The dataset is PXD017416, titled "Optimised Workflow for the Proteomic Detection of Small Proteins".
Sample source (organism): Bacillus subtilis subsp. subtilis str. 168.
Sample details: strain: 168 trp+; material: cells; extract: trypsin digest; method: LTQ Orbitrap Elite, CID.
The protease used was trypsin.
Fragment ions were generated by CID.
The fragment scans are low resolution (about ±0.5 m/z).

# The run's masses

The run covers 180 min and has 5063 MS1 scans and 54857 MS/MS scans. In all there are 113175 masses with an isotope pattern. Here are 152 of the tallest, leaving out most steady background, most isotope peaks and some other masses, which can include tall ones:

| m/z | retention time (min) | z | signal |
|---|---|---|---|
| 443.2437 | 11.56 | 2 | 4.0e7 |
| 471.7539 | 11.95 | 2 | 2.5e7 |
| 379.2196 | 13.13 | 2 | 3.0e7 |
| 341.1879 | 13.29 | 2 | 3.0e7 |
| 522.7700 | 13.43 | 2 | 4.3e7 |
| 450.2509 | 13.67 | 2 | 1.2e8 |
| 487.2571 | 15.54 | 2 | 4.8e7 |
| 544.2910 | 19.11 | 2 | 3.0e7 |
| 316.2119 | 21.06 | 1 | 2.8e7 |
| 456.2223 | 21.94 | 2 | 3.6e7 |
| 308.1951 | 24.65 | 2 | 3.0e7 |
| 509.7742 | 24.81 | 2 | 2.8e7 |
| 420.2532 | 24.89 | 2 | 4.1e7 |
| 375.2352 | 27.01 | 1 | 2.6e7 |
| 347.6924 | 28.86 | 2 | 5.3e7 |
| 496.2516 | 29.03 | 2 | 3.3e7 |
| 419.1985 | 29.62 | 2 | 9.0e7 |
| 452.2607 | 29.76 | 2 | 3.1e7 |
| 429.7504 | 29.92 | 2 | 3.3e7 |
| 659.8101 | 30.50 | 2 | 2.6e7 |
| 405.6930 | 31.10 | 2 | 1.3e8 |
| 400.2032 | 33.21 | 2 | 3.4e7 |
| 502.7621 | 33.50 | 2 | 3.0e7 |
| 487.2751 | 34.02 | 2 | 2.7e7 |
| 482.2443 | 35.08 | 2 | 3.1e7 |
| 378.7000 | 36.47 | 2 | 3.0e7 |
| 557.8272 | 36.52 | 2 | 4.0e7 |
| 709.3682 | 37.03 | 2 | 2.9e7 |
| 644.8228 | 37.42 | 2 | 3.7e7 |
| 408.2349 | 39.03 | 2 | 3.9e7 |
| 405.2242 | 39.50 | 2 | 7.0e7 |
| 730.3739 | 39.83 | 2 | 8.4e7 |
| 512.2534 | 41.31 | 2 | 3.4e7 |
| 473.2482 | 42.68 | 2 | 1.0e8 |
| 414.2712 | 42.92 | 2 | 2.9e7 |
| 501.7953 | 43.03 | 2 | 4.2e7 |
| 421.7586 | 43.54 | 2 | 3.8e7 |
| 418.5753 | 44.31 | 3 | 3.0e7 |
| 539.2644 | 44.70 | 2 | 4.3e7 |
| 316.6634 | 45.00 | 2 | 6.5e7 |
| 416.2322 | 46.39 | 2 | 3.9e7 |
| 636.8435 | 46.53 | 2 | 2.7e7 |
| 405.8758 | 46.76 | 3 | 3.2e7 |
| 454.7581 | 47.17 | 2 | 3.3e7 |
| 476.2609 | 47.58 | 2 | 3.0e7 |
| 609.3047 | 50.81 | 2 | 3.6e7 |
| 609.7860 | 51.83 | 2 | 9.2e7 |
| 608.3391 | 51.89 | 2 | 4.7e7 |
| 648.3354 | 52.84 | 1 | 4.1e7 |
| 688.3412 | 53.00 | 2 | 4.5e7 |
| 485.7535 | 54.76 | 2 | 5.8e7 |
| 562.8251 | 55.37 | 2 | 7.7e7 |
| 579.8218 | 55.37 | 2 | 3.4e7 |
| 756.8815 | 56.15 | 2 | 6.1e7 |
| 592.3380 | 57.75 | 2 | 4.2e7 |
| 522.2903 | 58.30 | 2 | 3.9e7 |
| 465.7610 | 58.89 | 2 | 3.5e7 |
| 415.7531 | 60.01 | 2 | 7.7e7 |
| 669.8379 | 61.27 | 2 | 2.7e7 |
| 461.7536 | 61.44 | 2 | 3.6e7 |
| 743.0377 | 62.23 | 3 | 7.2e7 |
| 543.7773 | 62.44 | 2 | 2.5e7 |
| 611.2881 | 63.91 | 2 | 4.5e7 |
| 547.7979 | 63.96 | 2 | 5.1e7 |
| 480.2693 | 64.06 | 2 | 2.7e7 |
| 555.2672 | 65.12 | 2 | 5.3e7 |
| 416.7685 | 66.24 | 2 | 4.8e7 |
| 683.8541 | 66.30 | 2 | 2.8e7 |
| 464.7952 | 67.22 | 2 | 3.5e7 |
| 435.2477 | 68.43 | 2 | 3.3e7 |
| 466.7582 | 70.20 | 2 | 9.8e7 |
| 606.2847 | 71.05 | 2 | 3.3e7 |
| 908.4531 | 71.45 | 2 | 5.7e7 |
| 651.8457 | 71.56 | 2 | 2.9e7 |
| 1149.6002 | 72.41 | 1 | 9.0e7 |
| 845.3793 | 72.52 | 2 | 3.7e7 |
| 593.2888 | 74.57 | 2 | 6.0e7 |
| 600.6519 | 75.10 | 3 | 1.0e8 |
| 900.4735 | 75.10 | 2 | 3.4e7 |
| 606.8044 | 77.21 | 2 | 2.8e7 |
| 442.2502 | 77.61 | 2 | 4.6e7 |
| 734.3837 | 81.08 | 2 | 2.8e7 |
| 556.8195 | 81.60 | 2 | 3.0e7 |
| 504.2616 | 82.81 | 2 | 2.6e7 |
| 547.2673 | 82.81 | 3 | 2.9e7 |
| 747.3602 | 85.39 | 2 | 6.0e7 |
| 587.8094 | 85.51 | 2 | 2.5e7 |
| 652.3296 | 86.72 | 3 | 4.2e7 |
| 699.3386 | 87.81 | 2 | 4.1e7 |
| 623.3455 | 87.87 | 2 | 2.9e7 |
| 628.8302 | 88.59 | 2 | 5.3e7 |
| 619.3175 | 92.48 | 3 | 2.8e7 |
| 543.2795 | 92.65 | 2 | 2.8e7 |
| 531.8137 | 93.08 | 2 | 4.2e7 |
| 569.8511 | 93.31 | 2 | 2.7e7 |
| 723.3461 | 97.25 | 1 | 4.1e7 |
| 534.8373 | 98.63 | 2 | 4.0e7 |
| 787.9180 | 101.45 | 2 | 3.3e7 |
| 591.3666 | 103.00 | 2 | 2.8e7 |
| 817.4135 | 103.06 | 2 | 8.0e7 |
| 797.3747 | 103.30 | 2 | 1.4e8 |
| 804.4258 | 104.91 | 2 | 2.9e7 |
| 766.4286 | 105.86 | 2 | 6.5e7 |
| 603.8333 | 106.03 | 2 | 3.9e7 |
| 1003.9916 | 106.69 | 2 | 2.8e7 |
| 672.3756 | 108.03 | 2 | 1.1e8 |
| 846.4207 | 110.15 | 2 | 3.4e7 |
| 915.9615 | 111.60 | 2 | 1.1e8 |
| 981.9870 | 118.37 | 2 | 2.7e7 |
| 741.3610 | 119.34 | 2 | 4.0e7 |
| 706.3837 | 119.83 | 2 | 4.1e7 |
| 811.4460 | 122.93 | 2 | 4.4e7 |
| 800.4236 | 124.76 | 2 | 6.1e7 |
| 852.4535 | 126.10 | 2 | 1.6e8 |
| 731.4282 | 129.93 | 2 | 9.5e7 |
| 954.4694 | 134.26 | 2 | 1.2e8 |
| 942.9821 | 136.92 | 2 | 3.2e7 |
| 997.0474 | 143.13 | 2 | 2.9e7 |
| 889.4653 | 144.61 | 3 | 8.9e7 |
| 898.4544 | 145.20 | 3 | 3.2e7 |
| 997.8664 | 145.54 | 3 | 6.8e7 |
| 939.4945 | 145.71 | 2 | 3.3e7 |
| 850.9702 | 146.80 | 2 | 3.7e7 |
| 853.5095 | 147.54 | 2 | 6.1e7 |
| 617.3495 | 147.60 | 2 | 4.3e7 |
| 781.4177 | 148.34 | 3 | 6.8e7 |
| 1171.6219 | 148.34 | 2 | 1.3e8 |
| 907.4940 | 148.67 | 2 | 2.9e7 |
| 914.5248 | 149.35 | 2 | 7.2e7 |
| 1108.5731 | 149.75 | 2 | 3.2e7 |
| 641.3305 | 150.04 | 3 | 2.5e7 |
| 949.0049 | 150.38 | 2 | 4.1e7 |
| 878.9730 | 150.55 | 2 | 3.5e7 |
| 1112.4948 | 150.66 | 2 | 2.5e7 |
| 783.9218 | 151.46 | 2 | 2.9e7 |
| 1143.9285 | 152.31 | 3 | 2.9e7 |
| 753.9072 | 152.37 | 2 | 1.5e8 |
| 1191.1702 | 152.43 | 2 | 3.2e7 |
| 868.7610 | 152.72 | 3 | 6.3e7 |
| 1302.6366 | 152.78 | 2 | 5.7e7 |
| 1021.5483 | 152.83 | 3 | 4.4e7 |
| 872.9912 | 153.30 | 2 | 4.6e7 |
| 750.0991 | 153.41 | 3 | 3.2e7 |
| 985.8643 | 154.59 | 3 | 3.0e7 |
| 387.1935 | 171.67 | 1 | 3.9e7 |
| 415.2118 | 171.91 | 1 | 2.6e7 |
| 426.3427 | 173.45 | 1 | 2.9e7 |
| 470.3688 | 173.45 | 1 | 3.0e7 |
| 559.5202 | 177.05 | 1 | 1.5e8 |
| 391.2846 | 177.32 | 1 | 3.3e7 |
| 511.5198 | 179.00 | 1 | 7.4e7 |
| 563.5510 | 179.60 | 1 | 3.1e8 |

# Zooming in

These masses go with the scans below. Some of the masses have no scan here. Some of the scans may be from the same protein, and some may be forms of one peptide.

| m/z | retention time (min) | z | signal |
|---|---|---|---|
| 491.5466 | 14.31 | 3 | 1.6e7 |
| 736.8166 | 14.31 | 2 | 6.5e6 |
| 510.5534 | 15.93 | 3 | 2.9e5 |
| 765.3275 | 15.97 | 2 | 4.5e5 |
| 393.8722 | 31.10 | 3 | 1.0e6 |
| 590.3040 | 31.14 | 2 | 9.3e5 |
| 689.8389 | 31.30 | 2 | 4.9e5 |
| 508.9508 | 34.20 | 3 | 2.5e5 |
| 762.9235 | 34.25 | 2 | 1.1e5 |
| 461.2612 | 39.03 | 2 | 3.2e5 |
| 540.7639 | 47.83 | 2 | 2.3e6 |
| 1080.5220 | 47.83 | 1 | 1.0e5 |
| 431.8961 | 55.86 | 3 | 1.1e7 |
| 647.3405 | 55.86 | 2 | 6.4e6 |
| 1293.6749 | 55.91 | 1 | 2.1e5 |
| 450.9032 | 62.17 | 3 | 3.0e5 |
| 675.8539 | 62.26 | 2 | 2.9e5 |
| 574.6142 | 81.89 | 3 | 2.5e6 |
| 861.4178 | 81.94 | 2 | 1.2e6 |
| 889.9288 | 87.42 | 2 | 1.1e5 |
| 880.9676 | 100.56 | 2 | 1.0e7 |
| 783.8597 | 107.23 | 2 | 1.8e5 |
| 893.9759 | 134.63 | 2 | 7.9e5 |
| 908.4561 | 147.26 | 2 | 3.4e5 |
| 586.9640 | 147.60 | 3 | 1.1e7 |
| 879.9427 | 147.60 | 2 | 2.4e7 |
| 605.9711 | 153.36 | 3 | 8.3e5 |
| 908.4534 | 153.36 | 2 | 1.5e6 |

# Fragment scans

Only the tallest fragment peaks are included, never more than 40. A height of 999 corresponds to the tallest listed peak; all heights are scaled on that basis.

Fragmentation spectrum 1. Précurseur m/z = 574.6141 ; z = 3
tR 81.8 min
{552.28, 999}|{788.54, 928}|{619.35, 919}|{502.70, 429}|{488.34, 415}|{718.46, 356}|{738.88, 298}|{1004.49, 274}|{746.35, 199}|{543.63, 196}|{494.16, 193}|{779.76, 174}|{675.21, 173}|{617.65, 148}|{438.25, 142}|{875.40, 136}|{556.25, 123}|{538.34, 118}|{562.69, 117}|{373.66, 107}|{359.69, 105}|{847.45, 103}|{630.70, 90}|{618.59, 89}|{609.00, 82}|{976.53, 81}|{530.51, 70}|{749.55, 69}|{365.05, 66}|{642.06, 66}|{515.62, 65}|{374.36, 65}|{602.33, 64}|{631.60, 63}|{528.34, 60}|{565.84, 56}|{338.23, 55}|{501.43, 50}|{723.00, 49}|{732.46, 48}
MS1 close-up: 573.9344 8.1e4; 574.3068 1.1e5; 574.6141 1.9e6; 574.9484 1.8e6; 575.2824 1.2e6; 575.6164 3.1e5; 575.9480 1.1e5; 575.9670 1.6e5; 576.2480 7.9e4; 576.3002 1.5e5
Explained peaks: 374.36 y3 +QVK, 488.34 y4 +N, 619.35 y5 +M, 718.46 y6 +V, 359.69 y6(2+), 847.45 y7 +E, 976.53 y8 +E, 528.34 b4, 338.23 b5(2+) +F, 746.35 b6 +A, 373.66 b6(2+), 875.40 b7 +E, 438.25 b7(2+), 1004.49 b8 +E, 502.70 b8(2+), 552.28 b9(2+) +V, 617.65 b10(2+) +M, 738.88 b12(2+) +NQ, 788.54 b13(2+) +V, 602.33 y5-17, 609.00 b10-18(2+), 675.21 b5 or b11(2+)
Possible sequences:
  RQENFAEEVMNQVK - 99%
From: Elongation factor Ts (tsf, P80700)

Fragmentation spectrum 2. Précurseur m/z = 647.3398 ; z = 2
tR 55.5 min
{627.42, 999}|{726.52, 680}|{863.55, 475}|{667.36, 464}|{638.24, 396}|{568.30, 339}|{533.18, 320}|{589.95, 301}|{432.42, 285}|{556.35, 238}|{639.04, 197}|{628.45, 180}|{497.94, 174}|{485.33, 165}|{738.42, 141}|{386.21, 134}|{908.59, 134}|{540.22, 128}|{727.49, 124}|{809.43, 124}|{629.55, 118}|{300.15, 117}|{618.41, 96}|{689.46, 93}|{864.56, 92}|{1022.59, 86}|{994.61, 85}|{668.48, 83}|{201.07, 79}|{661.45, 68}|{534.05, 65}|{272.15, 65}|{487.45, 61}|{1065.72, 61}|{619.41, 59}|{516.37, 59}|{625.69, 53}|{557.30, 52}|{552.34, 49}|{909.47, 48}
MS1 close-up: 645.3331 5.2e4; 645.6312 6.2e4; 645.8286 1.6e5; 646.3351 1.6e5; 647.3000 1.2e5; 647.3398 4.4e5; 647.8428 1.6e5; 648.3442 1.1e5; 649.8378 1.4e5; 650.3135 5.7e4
Explained peaks: 386.21 y3 +NPR, 485.33 y4 +V, 556.35 y5 +A, 627.42 y6 +A, 726.52 y7 +V, 863.55 y8 +H, 432.42 y8(2+), 994.61 y9 +M, 497.94 y9(2+), 1065.72 y10 +A, 533.18 y10(2+), 589.95 y11(2+) +I, 300.15 b3 +DIA, 568.30 b5 +MH, 667.36 b6 +V, 738.42 b7 +A, 809.43 b8 +A, 908.59 b9 +V, 1022.59 b10 +N, 201.07 a2, 540.22 a5, 638.24 parent-18(2+), 557.30 y5 M+1, 628.45 y6 M+1, 668.48 b6 M+1, 727.49 y7 M+1, 864.56 y8 M+1, 909.47 b9 M+1
Possible sequences:
  DIAMHVAAVNPR - 99%
From: Elongation factor Ts (tsf, P80700)

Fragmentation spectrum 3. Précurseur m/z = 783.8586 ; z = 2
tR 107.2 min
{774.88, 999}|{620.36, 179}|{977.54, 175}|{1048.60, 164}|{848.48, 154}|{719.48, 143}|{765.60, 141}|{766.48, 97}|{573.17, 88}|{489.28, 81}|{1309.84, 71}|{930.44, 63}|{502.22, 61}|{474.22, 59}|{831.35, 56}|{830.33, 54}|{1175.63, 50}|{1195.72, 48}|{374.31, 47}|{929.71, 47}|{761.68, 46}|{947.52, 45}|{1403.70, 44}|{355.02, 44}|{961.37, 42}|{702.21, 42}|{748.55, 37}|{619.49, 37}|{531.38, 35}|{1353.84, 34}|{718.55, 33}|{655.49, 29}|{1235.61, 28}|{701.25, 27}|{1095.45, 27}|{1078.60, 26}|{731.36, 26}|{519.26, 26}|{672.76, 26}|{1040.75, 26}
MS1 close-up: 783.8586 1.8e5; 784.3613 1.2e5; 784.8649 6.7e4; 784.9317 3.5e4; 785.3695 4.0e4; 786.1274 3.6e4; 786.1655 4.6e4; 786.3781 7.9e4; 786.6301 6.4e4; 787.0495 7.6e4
Explained peaks: 374.31 y3 +QVK, 489.28 y4 +N(deam), 620.36 y5 +M, 719.48 y6 +V, 977.54 y8 +EE, 1048.60 y9 +A, 1195.72 y10 +F, 1309.84 y11 +N, 655.49 y11(2+), 519.26 b4, 947.52 b8, 1078.60 b9 +M, 502.22 b4-17, 930.44 b8-17, 1175.63 b10-18, 1403.70 b12-17, 848.48 y7 or b7, 774.88 parent-18(2+)
Possible sequences:
  QENFAEEVMN(deam)QVK - 90%
  QENFAEEVMNQ(deam)VK - 5%
The doubt is over which residue is modified.
From: Elongation factor Ts (tsf, P80700)

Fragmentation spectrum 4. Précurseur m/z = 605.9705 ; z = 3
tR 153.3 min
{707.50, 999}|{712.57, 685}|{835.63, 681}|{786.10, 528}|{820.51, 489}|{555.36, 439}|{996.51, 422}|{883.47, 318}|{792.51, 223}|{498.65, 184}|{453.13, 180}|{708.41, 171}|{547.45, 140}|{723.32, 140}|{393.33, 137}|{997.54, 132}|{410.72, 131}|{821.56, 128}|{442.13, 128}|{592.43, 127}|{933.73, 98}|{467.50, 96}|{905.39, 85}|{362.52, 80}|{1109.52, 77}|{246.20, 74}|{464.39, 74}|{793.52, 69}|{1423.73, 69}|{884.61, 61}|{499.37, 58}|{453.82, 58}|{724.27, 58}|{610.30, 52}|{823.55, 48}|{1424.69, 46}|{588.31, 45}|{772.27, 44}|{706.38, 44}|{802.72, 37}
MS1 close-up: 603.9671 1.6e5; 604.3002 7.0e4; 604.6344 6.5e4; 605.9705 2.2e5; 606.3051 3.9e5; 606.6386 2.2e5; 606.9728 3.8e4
Explained peaks: 246.20 y2 +VK, 393.33 y3 +F, 464.39 y4 +A, 592.43 y5 +Q, 707.50 y6 +D, 820.51 y7 +L, 410.72 y7(2+), 933.73 y8 +L, 467.50 y8(2+), 547.45 y9(2+) +C(cam), 610.30 b4, 723.32 b5 +I, 883.47 b6 +C(cam), 996.51 b7 +L, 498.65 b7(2+), 1109.52 b8 +L, 555.36 b8(2+), 1423.73 b11 +DQA, 712.57 b11(2+), 786.10 b12(2+) +F, 835.63 b13(2+) +V, 706.38 b5-17, 708.41 y6 M+1, 724.27 b5 M+1, 821.56 y7 M+1, 884.61 b6 M+1, 997.54 b7 M+1, 1424.69 b11 M+1
Possible sequences:
  (cam)-FFEEIC(cam)LLDQAFVK - 50%
  FFEE(cam)IC(cam)LLDQAFVK - 10%
  FFE(cam)EIC(cam)LLDQAFVK - 10%
The doubt is over which residue is modified.
From: Elongation factor Ts (tsf, P80700), if the peptide is right

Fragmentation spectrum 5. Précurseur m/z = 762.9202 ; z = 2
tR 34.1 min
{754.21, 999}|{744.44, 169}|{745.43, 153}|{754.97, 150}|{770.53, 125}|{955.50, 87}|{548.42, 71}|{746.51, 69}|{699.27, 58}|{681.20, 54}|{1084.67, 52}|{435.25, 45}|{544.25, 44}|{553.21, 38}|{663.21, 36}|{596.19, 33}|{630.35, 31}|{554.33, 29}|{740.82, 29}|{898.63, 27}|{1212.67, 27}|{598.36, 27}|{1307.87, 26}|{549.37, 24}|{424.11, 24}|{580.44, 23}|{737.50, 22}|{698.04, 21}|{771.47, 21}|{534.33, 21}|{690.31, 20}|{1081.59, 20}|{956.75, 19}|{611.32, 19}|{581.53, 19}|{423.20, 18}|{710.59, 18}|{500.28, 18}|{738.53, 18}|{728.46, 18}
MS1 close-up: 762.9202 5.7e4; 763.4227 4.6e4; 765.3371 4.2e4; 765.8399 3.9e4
Explained peaks: 544.25 y5, 770.53 y7 +PE, 898.63 y8 +K, 955.50 y9 +G, 1084.67 y10 +E, 1212.67 y11 +Q, 424.11 b4-17, 553.21 b5-17, 737.50 b7-18, 754.21 parent-18(2+), 771.47 y7 M+1
Possible sequences:
  QALQEGKPENIVAK - 99%
From: Elongation factor Ts (tsf, P80700)

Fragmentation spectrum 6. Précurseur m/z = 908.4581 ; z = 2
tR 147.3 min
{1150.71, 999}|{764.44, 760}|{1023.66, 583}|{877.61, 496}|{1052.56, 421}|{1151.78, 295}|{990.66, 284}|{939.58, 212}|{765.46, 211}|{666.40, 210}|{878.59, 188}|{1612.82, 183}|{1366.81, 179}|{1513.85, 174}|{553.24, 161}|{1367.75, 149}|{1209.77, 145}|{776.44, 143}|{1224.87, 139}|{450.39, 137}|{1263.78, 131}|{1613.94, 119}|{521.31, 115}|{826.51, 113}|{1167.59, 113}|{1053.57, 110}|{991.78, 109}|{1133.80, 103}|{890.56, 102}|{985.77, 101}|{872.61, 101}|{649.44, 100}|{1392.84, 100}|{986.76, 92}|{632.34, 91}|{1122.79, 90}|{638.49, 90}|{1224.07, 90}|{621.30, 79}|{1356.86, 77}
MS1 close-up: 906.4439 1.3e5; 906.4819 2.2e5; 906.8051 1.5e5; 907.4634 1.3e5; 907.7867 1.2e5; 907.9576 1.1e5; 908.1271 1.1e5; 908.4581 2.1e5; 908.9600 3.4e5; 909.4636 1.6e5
Explained peaks: nothing assigned
Possible sequences: none found

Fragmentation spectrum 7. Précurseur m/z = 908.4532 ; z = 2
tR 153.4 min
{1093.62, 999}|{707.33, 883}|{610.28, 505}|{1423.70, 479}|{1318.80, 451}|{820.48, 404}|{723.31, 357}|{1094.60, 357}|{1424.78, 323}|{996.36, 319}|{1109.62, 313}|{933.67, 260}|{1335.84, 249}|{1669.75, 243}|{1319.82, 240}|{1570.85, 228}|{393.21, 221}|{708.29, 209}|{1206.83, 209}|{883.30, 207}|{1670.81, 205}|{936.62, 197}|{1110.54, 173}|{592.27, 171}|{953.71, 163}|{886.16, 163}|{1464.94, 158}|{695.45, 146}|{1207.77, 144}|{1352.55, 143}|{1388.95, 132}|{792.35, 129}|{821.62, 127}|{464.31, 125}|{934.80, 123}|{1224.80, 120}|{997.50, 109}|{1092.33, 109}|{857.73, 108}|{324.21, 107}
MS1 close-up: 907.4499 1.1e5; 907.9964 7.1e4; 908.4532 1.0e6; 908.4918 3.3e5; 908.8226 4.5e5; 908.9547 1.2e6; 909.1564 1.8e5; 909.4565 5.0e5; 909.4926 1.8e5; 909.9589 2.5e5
Explained peaks: 393.21 y3 +FVK, 464.31 y4 +A, 707.33 y6 +DQ, 820.48 y7 +L, 933.67 y8 +L, 1093.62 y9 +C(cam), 1206.83 y10 +I, 1335.84 y11 +E, 1464.94 y12 +E, 610.28 b4, 723.31 b5 +I, 883.30 b6 +C(cam), 996.36 b7 +L, 1109.62 b8 +L, 1224.80 b9 +D, 1352.55 b10 +Q, 1423.70 b11 +A, 1570.85 b12 +F, 1669.75 b13 +V, 324.21 a2, 695.45 a5, 592.27 b4-18 or y5, 708.29 y6 M+1, 821.62 y7 M+1, 934.80 y8 M+1, 997.50 b7 M+1, 1094.60 y9 M+1, 1110.54 b8 M+1, 1207.77 y10 M+1, 1424.78 b11 M+1, 1670.81 b13 M+1
Possible sequences:
  (cam)-FFEEIC(cam)LLDQAFVK - 75%
From: Elongation factor Ts (tsf, P80700), if the peptide is right

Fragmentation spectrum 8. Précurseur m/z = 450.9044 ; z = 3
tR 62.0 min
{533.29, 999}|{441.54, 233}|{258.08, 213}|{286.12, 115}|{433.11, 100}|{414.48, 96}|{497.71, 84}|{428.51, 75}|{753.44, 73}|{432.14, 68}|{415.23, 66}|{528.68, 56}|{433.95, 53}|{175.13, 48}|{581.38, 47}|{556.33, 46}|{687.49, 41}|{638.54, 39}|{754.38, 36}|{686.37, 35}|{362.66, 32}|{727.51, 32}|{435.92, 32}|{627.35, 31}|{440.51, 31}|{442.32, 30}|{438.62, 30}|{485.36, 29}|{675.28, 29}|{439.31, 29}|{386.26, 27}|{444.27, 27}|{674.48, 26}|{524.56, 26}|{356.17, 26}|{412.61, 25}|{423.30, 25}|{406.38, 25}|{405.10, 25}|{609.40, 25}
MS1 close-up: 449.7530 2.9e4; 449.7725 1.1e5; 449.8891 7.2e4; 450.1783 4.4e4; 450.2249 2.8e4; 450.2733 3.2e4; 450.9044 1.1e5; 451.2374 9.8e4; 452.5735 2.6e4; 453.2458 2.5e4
Compared with scan 2, the neutral mass is about 57.03 Da heavier. The peaks in common include that scan's y3, y4, y5, y6, y9(2+) and y10(2+).
Explained peaks: 175.13 y1 +R, 386.26 y3 +NP, 485.36 y4 +V, 556.33 y5 +A, 627.35 y6 +A, 497.71 y9(2+) +MHV, 533.29 y10(2+) +A, 286.12 b2 +(cam)-DI, 362.66 b6(2+), 258.08 a2
Possible sequences:
  (cam)-DIAMHVAAVNPR - 65%
  D(cam)IAMHVAAVNPR - 5%
The doubt is over which residue is modified.
From: Elongation factor Ts (tsf, P80700), if the peptide is right

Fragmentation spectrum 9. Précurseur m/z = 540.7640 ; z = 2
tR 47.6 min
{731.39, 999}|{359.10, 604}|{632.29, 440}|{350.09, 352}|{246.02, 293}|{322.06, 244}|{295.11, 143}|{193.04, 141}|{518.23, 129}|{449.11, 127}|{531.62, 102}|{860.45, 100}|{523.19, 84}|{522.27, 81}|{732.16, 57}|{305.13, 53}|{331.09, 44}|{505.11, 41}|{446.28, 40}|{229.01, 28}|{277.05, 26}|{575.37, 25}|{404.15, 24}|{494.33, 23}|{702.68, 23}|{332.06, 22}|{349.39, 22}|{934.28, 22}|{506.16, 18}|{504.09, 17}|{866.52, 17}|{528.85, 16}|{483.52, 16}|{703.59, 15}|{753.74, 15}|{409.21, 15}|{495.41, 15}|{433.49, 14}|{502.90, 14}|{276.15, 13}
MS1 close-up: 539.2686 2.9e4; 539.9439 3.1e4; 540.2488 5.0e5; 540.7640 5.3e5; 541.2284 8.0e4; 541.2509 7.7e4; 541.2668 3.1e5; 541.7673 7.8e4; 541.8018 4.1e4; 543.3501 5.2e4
Explained peaks: 276.15 y2 +EK, 446.28 y4 +GI, 575.37 y5 +E, 632.29 y6 +G, 731.39 y7 +V, 860.45 y8 +E, 350.09 b2 +(cam)-YE, 449.11 b3 +V, 934.28 b8, 193.04 a1, 322.06 a2, 531.62 parent-18(2+)
Possible sequences:
  (cam)-YEVGEGIEK - 85%
From: Elongation factor Ts (tsf, P80700)

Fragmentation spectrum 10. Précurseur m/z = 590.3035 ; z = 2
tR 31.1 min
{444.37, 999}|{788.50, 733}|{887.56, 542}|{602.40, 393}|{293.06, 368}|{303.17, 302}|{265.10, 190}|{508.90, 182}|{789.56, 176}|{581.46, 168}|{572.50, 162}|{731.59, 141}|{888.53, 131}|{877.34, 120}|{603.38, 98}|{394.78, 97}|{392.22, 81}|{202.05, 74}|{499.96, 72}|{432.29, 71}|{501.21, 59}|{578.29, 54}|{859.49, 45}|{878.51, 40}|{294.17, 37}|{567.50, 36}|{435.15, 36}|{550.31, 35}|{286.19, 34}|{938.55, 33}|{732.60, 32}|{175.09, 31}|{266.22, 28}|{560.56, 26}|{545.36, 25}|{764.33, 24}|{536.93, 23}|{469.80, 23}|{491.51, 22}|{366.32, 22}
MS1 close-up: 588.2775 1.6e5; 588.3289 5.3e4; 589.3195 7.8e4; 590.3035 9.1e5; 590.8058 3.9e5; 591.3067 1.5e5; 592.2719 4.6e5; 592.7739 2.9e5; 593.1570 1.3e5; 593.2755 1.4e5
Explained peaks: 175.09 y1 +R, 303.17 y2 +K, 432.29 y3 +E, 545.36 y4 +I, 602.40 y5 +G, 731.59 y6 +E, 366.32 y6(2+), 788.50 y7 +G, 394.78 y7(2+), 887.56 y8 +V, 444.37 y8(2+), 508.90 y9(2+) +E, 293.06 b2 +YE, 392.22 b3 +V, 578.29 b5 +GE, 877.34 b8 +GIE, 286.19 y2-17, 859.49 b8-18, 265.10 a2, 550.31 a5, 581.46 parent-18(2+), 603.38 y5 M+1, 732.60 y6 M+1, 789.56 y7 M+1, 878.51 b8 M+1, 888.53 y8 M+1
Possible sequences:
  YEVGEGIEKR - 99%
From: Elongation factor Ts (tsf, P80700)

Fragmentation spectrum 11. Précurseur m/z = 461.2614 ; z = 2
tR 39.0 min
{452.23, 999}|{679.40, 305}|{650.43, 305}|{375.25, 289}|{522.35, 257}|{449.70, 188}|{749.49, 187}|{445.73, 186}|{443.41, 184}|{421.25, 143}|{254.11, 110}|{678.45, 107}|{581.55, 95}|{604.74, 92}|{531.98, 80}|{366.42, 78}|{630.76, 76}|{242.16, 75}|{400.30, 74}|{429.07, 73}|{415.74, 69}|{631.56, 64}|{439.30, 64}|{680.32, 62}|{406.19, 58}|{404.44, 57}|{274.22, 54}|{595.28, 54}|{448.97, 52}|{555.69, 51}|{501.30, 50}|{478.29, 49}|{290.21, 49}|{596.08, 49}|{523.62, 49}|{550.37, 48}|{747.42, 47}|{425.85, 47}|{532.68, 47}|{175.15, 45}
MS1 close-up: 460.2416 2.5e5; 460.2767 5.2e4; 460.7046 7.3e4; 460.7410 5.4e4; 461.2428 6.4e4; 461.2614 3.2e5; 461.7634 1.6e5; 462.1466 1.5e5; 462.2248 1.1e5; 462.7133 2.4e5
Explained peaks: 175.15 y1 +R, 274.22 y2 +V, 421.25 y3 +F, 522.35 y4 +T, 650.43 y5 +Q, 749.49 y6 +V, 375.25 y6(2+), 425.85 y7(2+) +T, 400.30 b4, 501.30 b5 +T, 747.42 b7 +FV, 254.11 b3-18, 452.23 parent-18(2+)
Possible sequences:
  ATVQTFVR - 99%
From: Elongation factor Ts (tsf, P80700)

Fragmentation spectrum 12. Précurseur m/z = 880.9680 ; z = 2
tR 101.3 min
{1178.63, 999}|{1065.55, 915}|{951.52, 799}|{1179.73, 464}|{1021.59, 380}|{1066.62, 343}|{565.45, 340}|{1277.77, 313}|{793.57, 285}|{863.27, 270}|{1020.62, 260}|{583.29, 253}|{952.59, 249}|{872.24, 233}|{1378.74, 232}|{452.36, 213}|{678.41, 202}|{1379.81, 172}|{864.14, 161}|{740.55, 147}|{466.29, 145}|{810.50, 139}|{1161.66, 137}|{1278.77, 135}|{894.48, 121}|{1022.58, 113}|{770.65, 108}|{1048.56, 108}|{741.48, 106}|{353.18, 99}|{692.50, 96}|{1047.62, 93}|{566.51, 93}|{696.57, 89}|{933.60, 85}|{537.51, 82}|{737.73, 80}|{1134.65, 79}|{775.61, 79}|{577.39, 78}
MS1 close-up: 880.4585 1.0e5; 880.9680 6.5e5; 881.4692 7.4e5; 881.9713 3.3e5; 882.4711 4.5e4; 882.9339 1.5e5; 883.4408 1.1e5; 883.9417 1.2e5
Explained peaks: 577.39 y5, 692.50 y6 +D, 894.48 y8 +TT, 951.52 y9 +G, 1065.55 y10 +N, 1178.63 y11 +L, 1277.77 y12 +V, 1378.74 y13 +T, 696.57 b7, 810.50 b8 +N, 775.61 y7-18, 1047.62 y10-18, 1048.56 y10-17, 1161.66 y11-17, 466.29 b5-18, 565.45 b6-18, 678.41 b7-18, 793.57 b8-17 or y7, 872.24 parent-18(2+), 566.51 b6-18 M+1, 952.59 y9 M+1, 1066.62 y10 M+1, 1179.73 y11 M+1, 1278.77 y12 M+1, 1379.81 y13 M+1
Possible sequences:
  IGVLTVLNGTTDEETAK - 99%
From: Elongation factor Ts (tsf, P80700)

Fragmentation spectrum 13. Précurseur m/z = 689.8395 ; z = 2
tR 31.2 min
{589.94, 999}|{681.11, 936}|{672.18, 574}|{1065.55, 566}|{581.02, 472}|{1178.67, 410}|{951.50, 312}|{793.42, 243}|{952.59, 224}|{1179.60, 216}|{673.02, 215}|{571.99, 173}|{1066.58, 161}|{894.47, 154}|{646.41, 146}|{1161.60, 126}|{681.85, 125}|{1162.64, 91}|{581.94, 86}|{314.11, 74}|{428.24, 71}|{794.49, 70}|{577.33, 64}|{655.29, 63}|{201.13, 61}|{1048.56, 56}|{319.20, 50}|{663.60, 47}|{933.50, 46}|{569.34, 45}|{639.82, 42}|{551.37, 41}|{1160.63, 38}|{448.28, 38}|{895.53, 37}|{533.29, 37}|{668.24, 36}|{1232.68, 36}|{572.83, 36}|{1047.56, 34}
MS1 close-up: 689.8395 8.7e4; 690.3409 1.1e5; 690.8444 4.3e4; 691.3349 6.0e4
Against scan 12, the neutral mass is about 382.26 Da lighter. The peaks in common include scan 12's y5, y8, y9, y10 and y11. Shifted by that mass: scan 12's b8 to 428.24 (b4 here).
Explained peaks: 319.20 y3 +TAK, 448.28 y4 +E, 577.33 y5 +E, 793.42 y7 +TD, 894.47 y8 +T, 951.50 y9 +G, 1065.55 y10 +N, 533.29 y10(2+), 1178.67 y11 +L, 589.94 y11(2+), 428.24 b4, 1161.60 b11, 1232.68 b12 +A, 933.50 y9-18, 1047.56 y10-18, 1048.56 y10-17, 1160.63 y11-18, 581.02 y11-18(2+), 569.34 b6-17, 681.11 parent-18(2+), 794.49 y7 M+1, 895.53 y8 M+1, 952.59 y9 M+1, 1066.58 y10 M+1, 1162.64 b11 M+1, 1179.60 y11 M+1
Possible sequences:
  TVLNGTTDEETAK - 99%
From: Elongation factor Ts (tsf, P80700)

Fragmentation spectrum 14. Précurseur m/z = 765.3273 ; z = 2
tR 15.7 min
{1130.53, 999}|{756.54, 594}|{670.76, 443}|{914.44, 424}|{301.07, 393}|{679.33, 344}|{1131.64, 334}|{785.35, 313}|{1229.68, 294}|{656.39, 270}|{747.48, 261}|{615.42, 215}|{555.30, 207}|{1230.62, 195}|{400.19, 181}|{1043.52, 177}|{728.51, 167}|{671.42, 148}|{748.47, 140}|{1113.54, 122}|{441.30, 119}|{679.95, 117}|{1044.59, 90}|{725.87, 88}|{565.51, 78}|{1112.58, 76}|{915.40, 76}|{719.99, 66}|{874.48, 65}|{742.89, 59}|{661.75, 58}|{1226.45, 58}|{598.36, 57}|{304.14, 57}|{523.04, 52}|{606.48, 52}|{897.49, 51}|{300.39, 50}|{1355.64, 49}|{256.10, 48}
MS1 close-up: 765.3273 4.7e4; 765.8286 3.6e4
Explained peaks: 304.14 y2 +ER, 441.30 y3 +H, 555.30 y4 +N, 656.39 y5 +T, 785.35 y6 +E, 914.44 y7 +E, 1043.52 y8 +E, 1130.53 y9 +S, 1229.68 y10 +V, 615.42 y10(2+), 679.33 y11(2+) +Q, 301.07 b2 +(cam)-DQ, 400.19 b3 +V, 874.48 b7, 1226.45 b10 +TNH, 1355.64 b11 +E, 897.49 y7-17, 1112.58 y9-18, 1113.54 y9-17, 606.48 y10-18(2+), 598.36 b5-18, 756.54 parent-18(2+), 915.40 y7 M+1, 1044.59 y8 M+1, 1131.64 y9 M+1, 1230.62 y10 M+1
Possible sequences:
  (cam)-DQVSEEETNHER - 90%
From: Elongation factor Ts (tsf, P80700)

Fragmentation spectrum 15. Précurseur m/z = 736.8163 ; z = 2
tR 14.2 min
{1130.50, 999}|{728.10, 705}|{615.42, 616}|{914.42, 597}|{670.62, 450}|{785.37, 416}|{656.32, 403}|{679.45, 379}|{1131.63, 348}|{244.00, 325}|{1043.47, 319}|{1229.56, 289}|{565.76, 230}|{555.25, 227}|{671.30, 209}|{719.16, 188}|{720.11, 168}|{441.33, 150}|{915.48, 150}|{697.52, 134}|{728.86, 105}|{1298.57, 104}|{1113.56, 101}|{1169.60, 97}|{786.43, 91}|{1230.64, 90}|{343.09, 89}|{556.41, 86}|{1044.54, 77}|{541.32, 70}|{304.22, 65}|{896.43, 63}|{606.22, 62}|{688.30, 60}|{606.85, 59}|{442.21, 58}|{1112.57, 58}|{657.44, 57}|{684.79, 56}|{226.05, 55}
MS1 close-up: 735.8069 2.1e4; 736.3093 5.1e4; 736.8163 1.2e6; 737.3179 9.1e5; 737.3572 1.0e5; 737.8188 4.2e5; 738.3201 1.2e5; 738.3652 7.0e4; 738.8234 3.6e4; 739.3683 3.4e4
Relative to scan 14, the neutral mass is about 57.02 Da lighter. Shared peaks include that scan's y5, y6, y7, y8, y9, y10, y10(2+) and y11(2+). Moved by the same mass: scan 14's b2 to 244.00, b3 to 343.09, b10 to 1169.60, b11 to 1298.57.
Explained peaks: 304.22 y2 +ER, 441.33 y3 +H, 555.25 y4 +N, 656.32 y5 +T, 785.37 y6 +E, 914.42 y7 +E, 1043.47 y8 +E, 1130.50 y9 +S, 565.76 y9(2+), 1229.56 y10 +V, 615.42 y10(2+), 679.45 y11(2+) +Q, 244.00 b2 +DQ, 343.09 b3 +V, 688.30 b6 +SEE, 1169.60 b10, 1298.57 b11 +E, 896.43 y7-18, 1112.57 y9-18, 1113.56 y9-17, 606.22 y10-18(2+), 226.05 b2-18, 541.32 b5-18, 671.30 b6-17, 728.10 parent-18(2+), 442.21 y3 M+1, 556.41 y4 M+1, 657.44 y5 M+1, 786.43 y6 M+1, 915.48 y7 M+1, 1044.54 y8 M+1, 1131.63 y9 M+1, 1230.64 y10 M+1
Possible sequences:
  DQVSEEETNHER - 99%
From: Elongation factor Ts (tsf, P80700)

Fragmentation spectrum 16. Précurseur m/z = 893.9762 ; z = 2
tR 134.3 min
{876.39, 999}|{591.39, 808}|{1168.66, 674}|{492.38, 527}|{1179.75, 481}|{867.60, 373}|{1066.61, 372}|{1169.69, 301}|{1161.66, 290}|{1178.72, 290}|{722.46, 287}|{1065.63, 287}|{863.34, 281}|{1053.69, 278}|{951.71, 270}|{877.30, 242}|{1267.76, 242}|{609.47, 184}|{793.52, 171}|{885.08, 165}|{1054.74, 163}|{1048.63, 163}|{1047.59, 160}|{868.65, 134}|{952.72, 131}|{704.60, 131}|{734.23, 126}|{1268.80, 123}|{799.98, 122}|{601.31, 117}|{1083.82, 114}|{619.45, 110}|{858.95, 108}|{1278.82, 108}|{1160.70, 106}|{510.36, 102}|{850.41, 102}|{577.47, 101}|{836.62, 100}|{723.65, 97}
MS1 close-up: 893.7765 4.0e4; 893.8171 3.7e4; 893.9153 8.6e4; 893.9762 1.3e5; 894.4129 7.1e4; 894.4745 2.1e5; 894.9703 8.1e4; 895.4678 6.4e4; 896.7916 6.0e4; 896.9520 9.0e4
Explained peaks: 577.47 y5, 793.52 y7 +TD, 951.71 y9 +GT, 1065.63 y10 +N, 1178.72 y11 +L, 510.36 b5, 609.47 b6 +V, 836.62 b8 +LN, 1047.59 y10-18, 1048.63 y10-17, 1160.70 y11-18, 1161.66 y11-17, 492.38 b5-18, 704.60 b7-18, 885.08 parent-18(2+), 952.72 y9 M+1
Possible sequences:
  (+26)-IGVLTVLNGTTDEETAK - 35%
From: Elongation factor Ts (tsf, P80700), if the peptide is right

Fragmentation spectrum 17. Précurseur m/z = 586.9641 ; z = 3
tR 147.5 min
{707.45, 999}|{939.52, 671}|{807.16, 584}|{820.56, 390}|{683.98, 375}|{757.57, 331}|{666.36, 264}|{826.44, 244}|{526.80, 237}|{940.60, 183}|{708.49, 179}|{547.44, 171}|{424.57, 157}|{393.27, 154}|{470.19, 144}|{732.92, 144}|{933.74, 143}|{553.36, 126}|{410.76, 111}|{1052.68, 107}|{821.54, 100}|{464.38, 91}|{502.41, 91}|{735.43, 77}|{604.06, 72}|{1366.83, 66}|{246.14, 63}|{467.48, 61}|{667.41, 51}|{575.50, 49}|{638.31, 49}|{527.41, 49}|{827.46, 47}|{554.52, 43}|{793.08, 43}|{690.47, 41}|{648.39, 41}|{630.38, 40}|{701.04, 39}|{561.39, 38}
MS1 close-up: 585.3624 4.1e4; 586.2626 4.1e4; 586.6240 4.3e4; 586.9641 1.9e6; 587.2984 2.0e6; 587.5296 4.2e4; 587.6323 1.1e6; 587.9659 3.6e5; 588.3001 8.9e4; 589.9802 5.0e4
Explained peaks: 246.14 y2 +VK, 393.27 y3 +F, 464.38 y4 +A, 707.45 y6 +DQ, 820.56 y7 +L, 410.76 y7(2+), 933.74 y8 +L, 467.48 y8(2+), 547.44 y9(2+) +C(cam), 604.06 y10(2+) +I, 732.92 y12(2+) +EE, 553.36 b4, 666.36 b5 +I, 826.44 b6 +C(cam), 939.52 b7 +L, 470.19 b7(2+), 1052.68 b8 +L, 526.80 b8(2+), 1366.83 b11 +DQA, 683.98 b11(2+), 757.57 b12(2+) +F, 807.16 b13(2+) +V, 690.47 y6-17, 638.31 a5, 554.52 b4 M+1, 667.41 b5 M+1, 708.49 y6 M+1, 821.54 y7 M+1, 827.46 b6 M+1, 940.60 b7 M+1
Possible sequences:
  FFEEIC(cam)LLDQAFVK - 99%
From: Elongation factor Ts (tsf, P80700)

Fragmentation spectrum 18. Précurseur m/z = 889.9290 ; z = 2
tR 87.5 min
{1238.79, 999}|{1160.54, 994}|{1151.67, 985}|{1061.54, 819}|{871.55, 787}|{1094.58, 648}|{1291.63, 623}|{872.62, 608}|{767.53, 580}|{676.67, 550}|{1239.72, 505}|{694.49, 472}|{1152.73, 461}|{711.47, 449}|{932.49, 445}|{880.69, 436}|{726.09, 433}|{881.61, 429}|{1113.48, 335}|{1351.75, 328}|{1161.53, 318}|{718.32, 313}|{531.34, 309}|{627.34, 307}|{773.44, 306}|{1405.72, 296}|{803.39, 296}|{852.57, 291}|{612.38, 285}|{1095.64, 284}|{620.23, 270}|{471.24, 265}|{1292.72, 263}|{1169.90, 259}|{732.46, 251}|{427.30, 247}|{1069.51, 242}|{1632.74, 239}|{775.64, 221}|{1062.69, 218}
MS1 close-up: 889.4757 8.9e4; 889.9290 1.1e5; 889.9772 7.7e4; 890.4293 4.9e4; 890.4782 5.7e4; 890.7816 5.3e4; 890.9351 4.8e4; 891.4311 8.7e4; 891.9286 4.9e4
Explained peaks: 718.32 y6, 471.24 b3 +RQE(cam), 732.46 b5 +NF, 803.39 b6 +A, 932.49 b7 +E, 1061.54 b8 +E, 531.34 b8(2+), 1160.54 b9 +V, 1291.63 b10 +M, 1405.72 b11 +N, 767.53 b12(2+) +Q, 1632.74 b13 +V, 880.69 parent-18(2+), 1062.69 b8 M+1, 1161.53 b9 M+1, 1292.72 b10 M+1
Possible sequences:
  RQE(cam)NFAEEVMNQVK - 25%
  (cam)-RQENFAEEVMNQVK - 20%
The doubt is over which residue is modified.
From: Elongation factor Ts (tsf, P80700), if the peptide is right

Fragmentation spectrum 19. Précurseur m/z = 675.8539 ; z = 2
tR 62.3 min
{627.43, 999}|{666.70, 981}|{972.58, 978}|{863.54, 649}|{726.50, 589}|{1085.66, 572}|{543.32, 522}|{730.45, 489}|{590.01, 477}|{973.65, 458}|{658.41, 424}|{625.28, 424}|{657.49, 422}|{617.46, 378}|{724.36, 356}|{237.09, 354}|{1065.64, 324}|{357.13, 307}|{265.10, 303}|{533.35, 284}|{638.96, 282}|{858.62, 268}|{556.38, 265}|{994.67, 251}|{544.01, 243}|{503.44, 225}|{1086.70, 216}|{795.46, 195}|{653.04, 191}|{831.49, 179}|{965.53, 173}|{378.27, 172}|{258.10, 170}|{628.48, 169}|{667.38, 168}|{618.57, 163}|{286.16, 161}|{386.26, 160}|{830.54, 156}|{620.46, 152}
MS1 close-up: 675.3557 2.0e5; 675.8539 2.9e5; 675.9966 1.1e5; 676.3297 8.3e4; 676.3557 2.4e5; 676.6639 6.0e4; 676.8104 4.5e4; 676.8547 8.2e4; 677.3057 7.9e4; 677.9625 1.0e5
Against scan 2, the neutral mass is about 57.03 Da heavier. Shared peaks include scan 2's y5, y6, y7, y8, y9, y10, y10(2+) and y11(2+). Shifted by that mass: that scan's b3 to 357.13, b5 to 625.28, b6 to 724.36, b7 to 795.46, b9 to 965.53.
Explained peaks: 386.26 y3 +NPR, 556.38 y5 +AV, 627.43 y6 +A, 726.50 y7 +V, 863.54 y8 +H, 994.67 y9 +M, 1065.64 y10 +A, 533.35 y10(2+), 590.01 y11(2+) +I, 286.16 b2 +(cam)-DI, 357.13 b3 +A, 625.28 b5 +MH, 724.36 b6 +V, 795.46 b7 +A, 965.53 b9 +AV, 258.10 a2, 666.70 parent-18(2+), 628.48 y6 M+1
Possible sequences:
  (cam)-DIAMHVAAVNPR - 60%
  D(cam)IAMHVAAVNPR - 10%
The doubt is over which residue is modified.
From: Elongation factor Ts (tsf, P80700), if the peptide is right

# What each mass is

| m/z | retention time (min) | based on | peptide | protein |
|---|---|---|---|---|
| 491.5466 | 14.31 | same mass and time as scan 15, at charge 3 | DQVSEEETNHER | tsf |
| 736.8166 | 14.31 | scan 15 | DQVSEEETNHER | tsf |
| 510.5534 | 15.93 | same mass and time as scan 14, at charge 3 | (cam)-DQVSEEETNHER | tsf |
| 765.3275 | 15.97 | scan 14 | (cam)-DQVSEEETNHER | tsf |
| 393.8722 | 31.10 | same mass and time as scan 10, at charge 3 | YEVGEGIEKR | tsf |
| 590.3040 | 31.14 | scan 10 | YEVGEGIEKR | tsf |
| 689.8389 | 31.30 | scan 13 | TVLNGTTDEETAK | tsf |
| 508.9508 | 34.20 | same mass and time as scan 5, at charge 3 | QALQEGKPENIVAK | tsf |
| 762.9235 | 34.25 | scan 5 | QALQEGKPENIVAK | tsf |
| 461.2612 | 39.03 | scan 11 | ATVQTFVR | tsf |
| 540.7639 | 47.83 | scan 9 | (cam)-YEVGEGIEK | tsf |
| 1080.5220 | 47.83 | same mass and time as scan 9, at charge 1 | (cam)-YEVGEGIEK | tsf |
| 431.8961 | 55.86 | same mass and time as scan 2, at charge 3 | DIAMHVAAVNPR | tsf |
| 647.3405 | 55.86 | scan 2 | DIAMHVAAVNPR | tsf |
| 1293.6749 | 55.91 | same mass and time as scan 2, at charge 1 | DIAMHVAAVNPR | tsf |
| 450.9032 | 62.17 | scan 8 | (cam)-DIAMHVAAVNPR (uncertain) | tsf, if the peptide is right |
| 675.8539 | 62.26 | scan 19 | (cam)-DIAMHVAAVNPR (uncertain) | tsf, if the peptide is right |
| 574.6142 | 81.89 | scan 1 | RQENFAEEVMNQVK | tsf |
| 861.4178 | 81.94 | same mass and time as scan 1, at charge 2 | RQENFAEEVMNQVK | tsf |
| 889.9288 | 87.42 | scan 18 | RQE(cam)NFAEEVMNQVK (only a guess) | tsf, if the peptide is right |
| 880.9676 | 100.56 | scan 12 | IGVLTVLNGTTDEETAK | tsf |
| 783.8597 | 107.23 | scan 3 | QENFAEEVMN(deam)QVK (site uncertain) | tsf |
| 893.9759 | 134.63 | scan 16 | (+26)-IGVLTVLNGTTDEETAK (only a guess) | tsf, if the peptide is right |
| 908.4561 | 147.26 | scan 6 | unlabelled | - |
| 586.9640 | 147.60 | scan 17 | FFEEIC(cam)LLDQAFVK | tsf |
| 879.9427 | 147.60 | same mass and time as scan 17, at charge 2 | FFEEIC(cam)LLDQAFVK | tsf |
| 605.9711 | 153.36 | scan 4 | (cam)-FFEEIC(cam)LLDQAFVK (only a guess) | tsf, if the peptide is right |
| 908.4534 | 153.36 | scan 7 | (cam)-FFEEIC(cam)LLDQAFVK (uncertain) | tsf, if the peptide is right |

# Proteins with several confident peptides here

- Scans 1, 2, 3, 5, 9, 10, 11, 12, 13, 14, 15 and 17: 11 peptides of Elongation factor Ts (tsf, P80700). These scans cover residues 162-190, 195-206, 212-225, 234-247 and 262-292 of its 293 residues. Scans 4, 7, 8, 16, 18 and 19 may belong here too.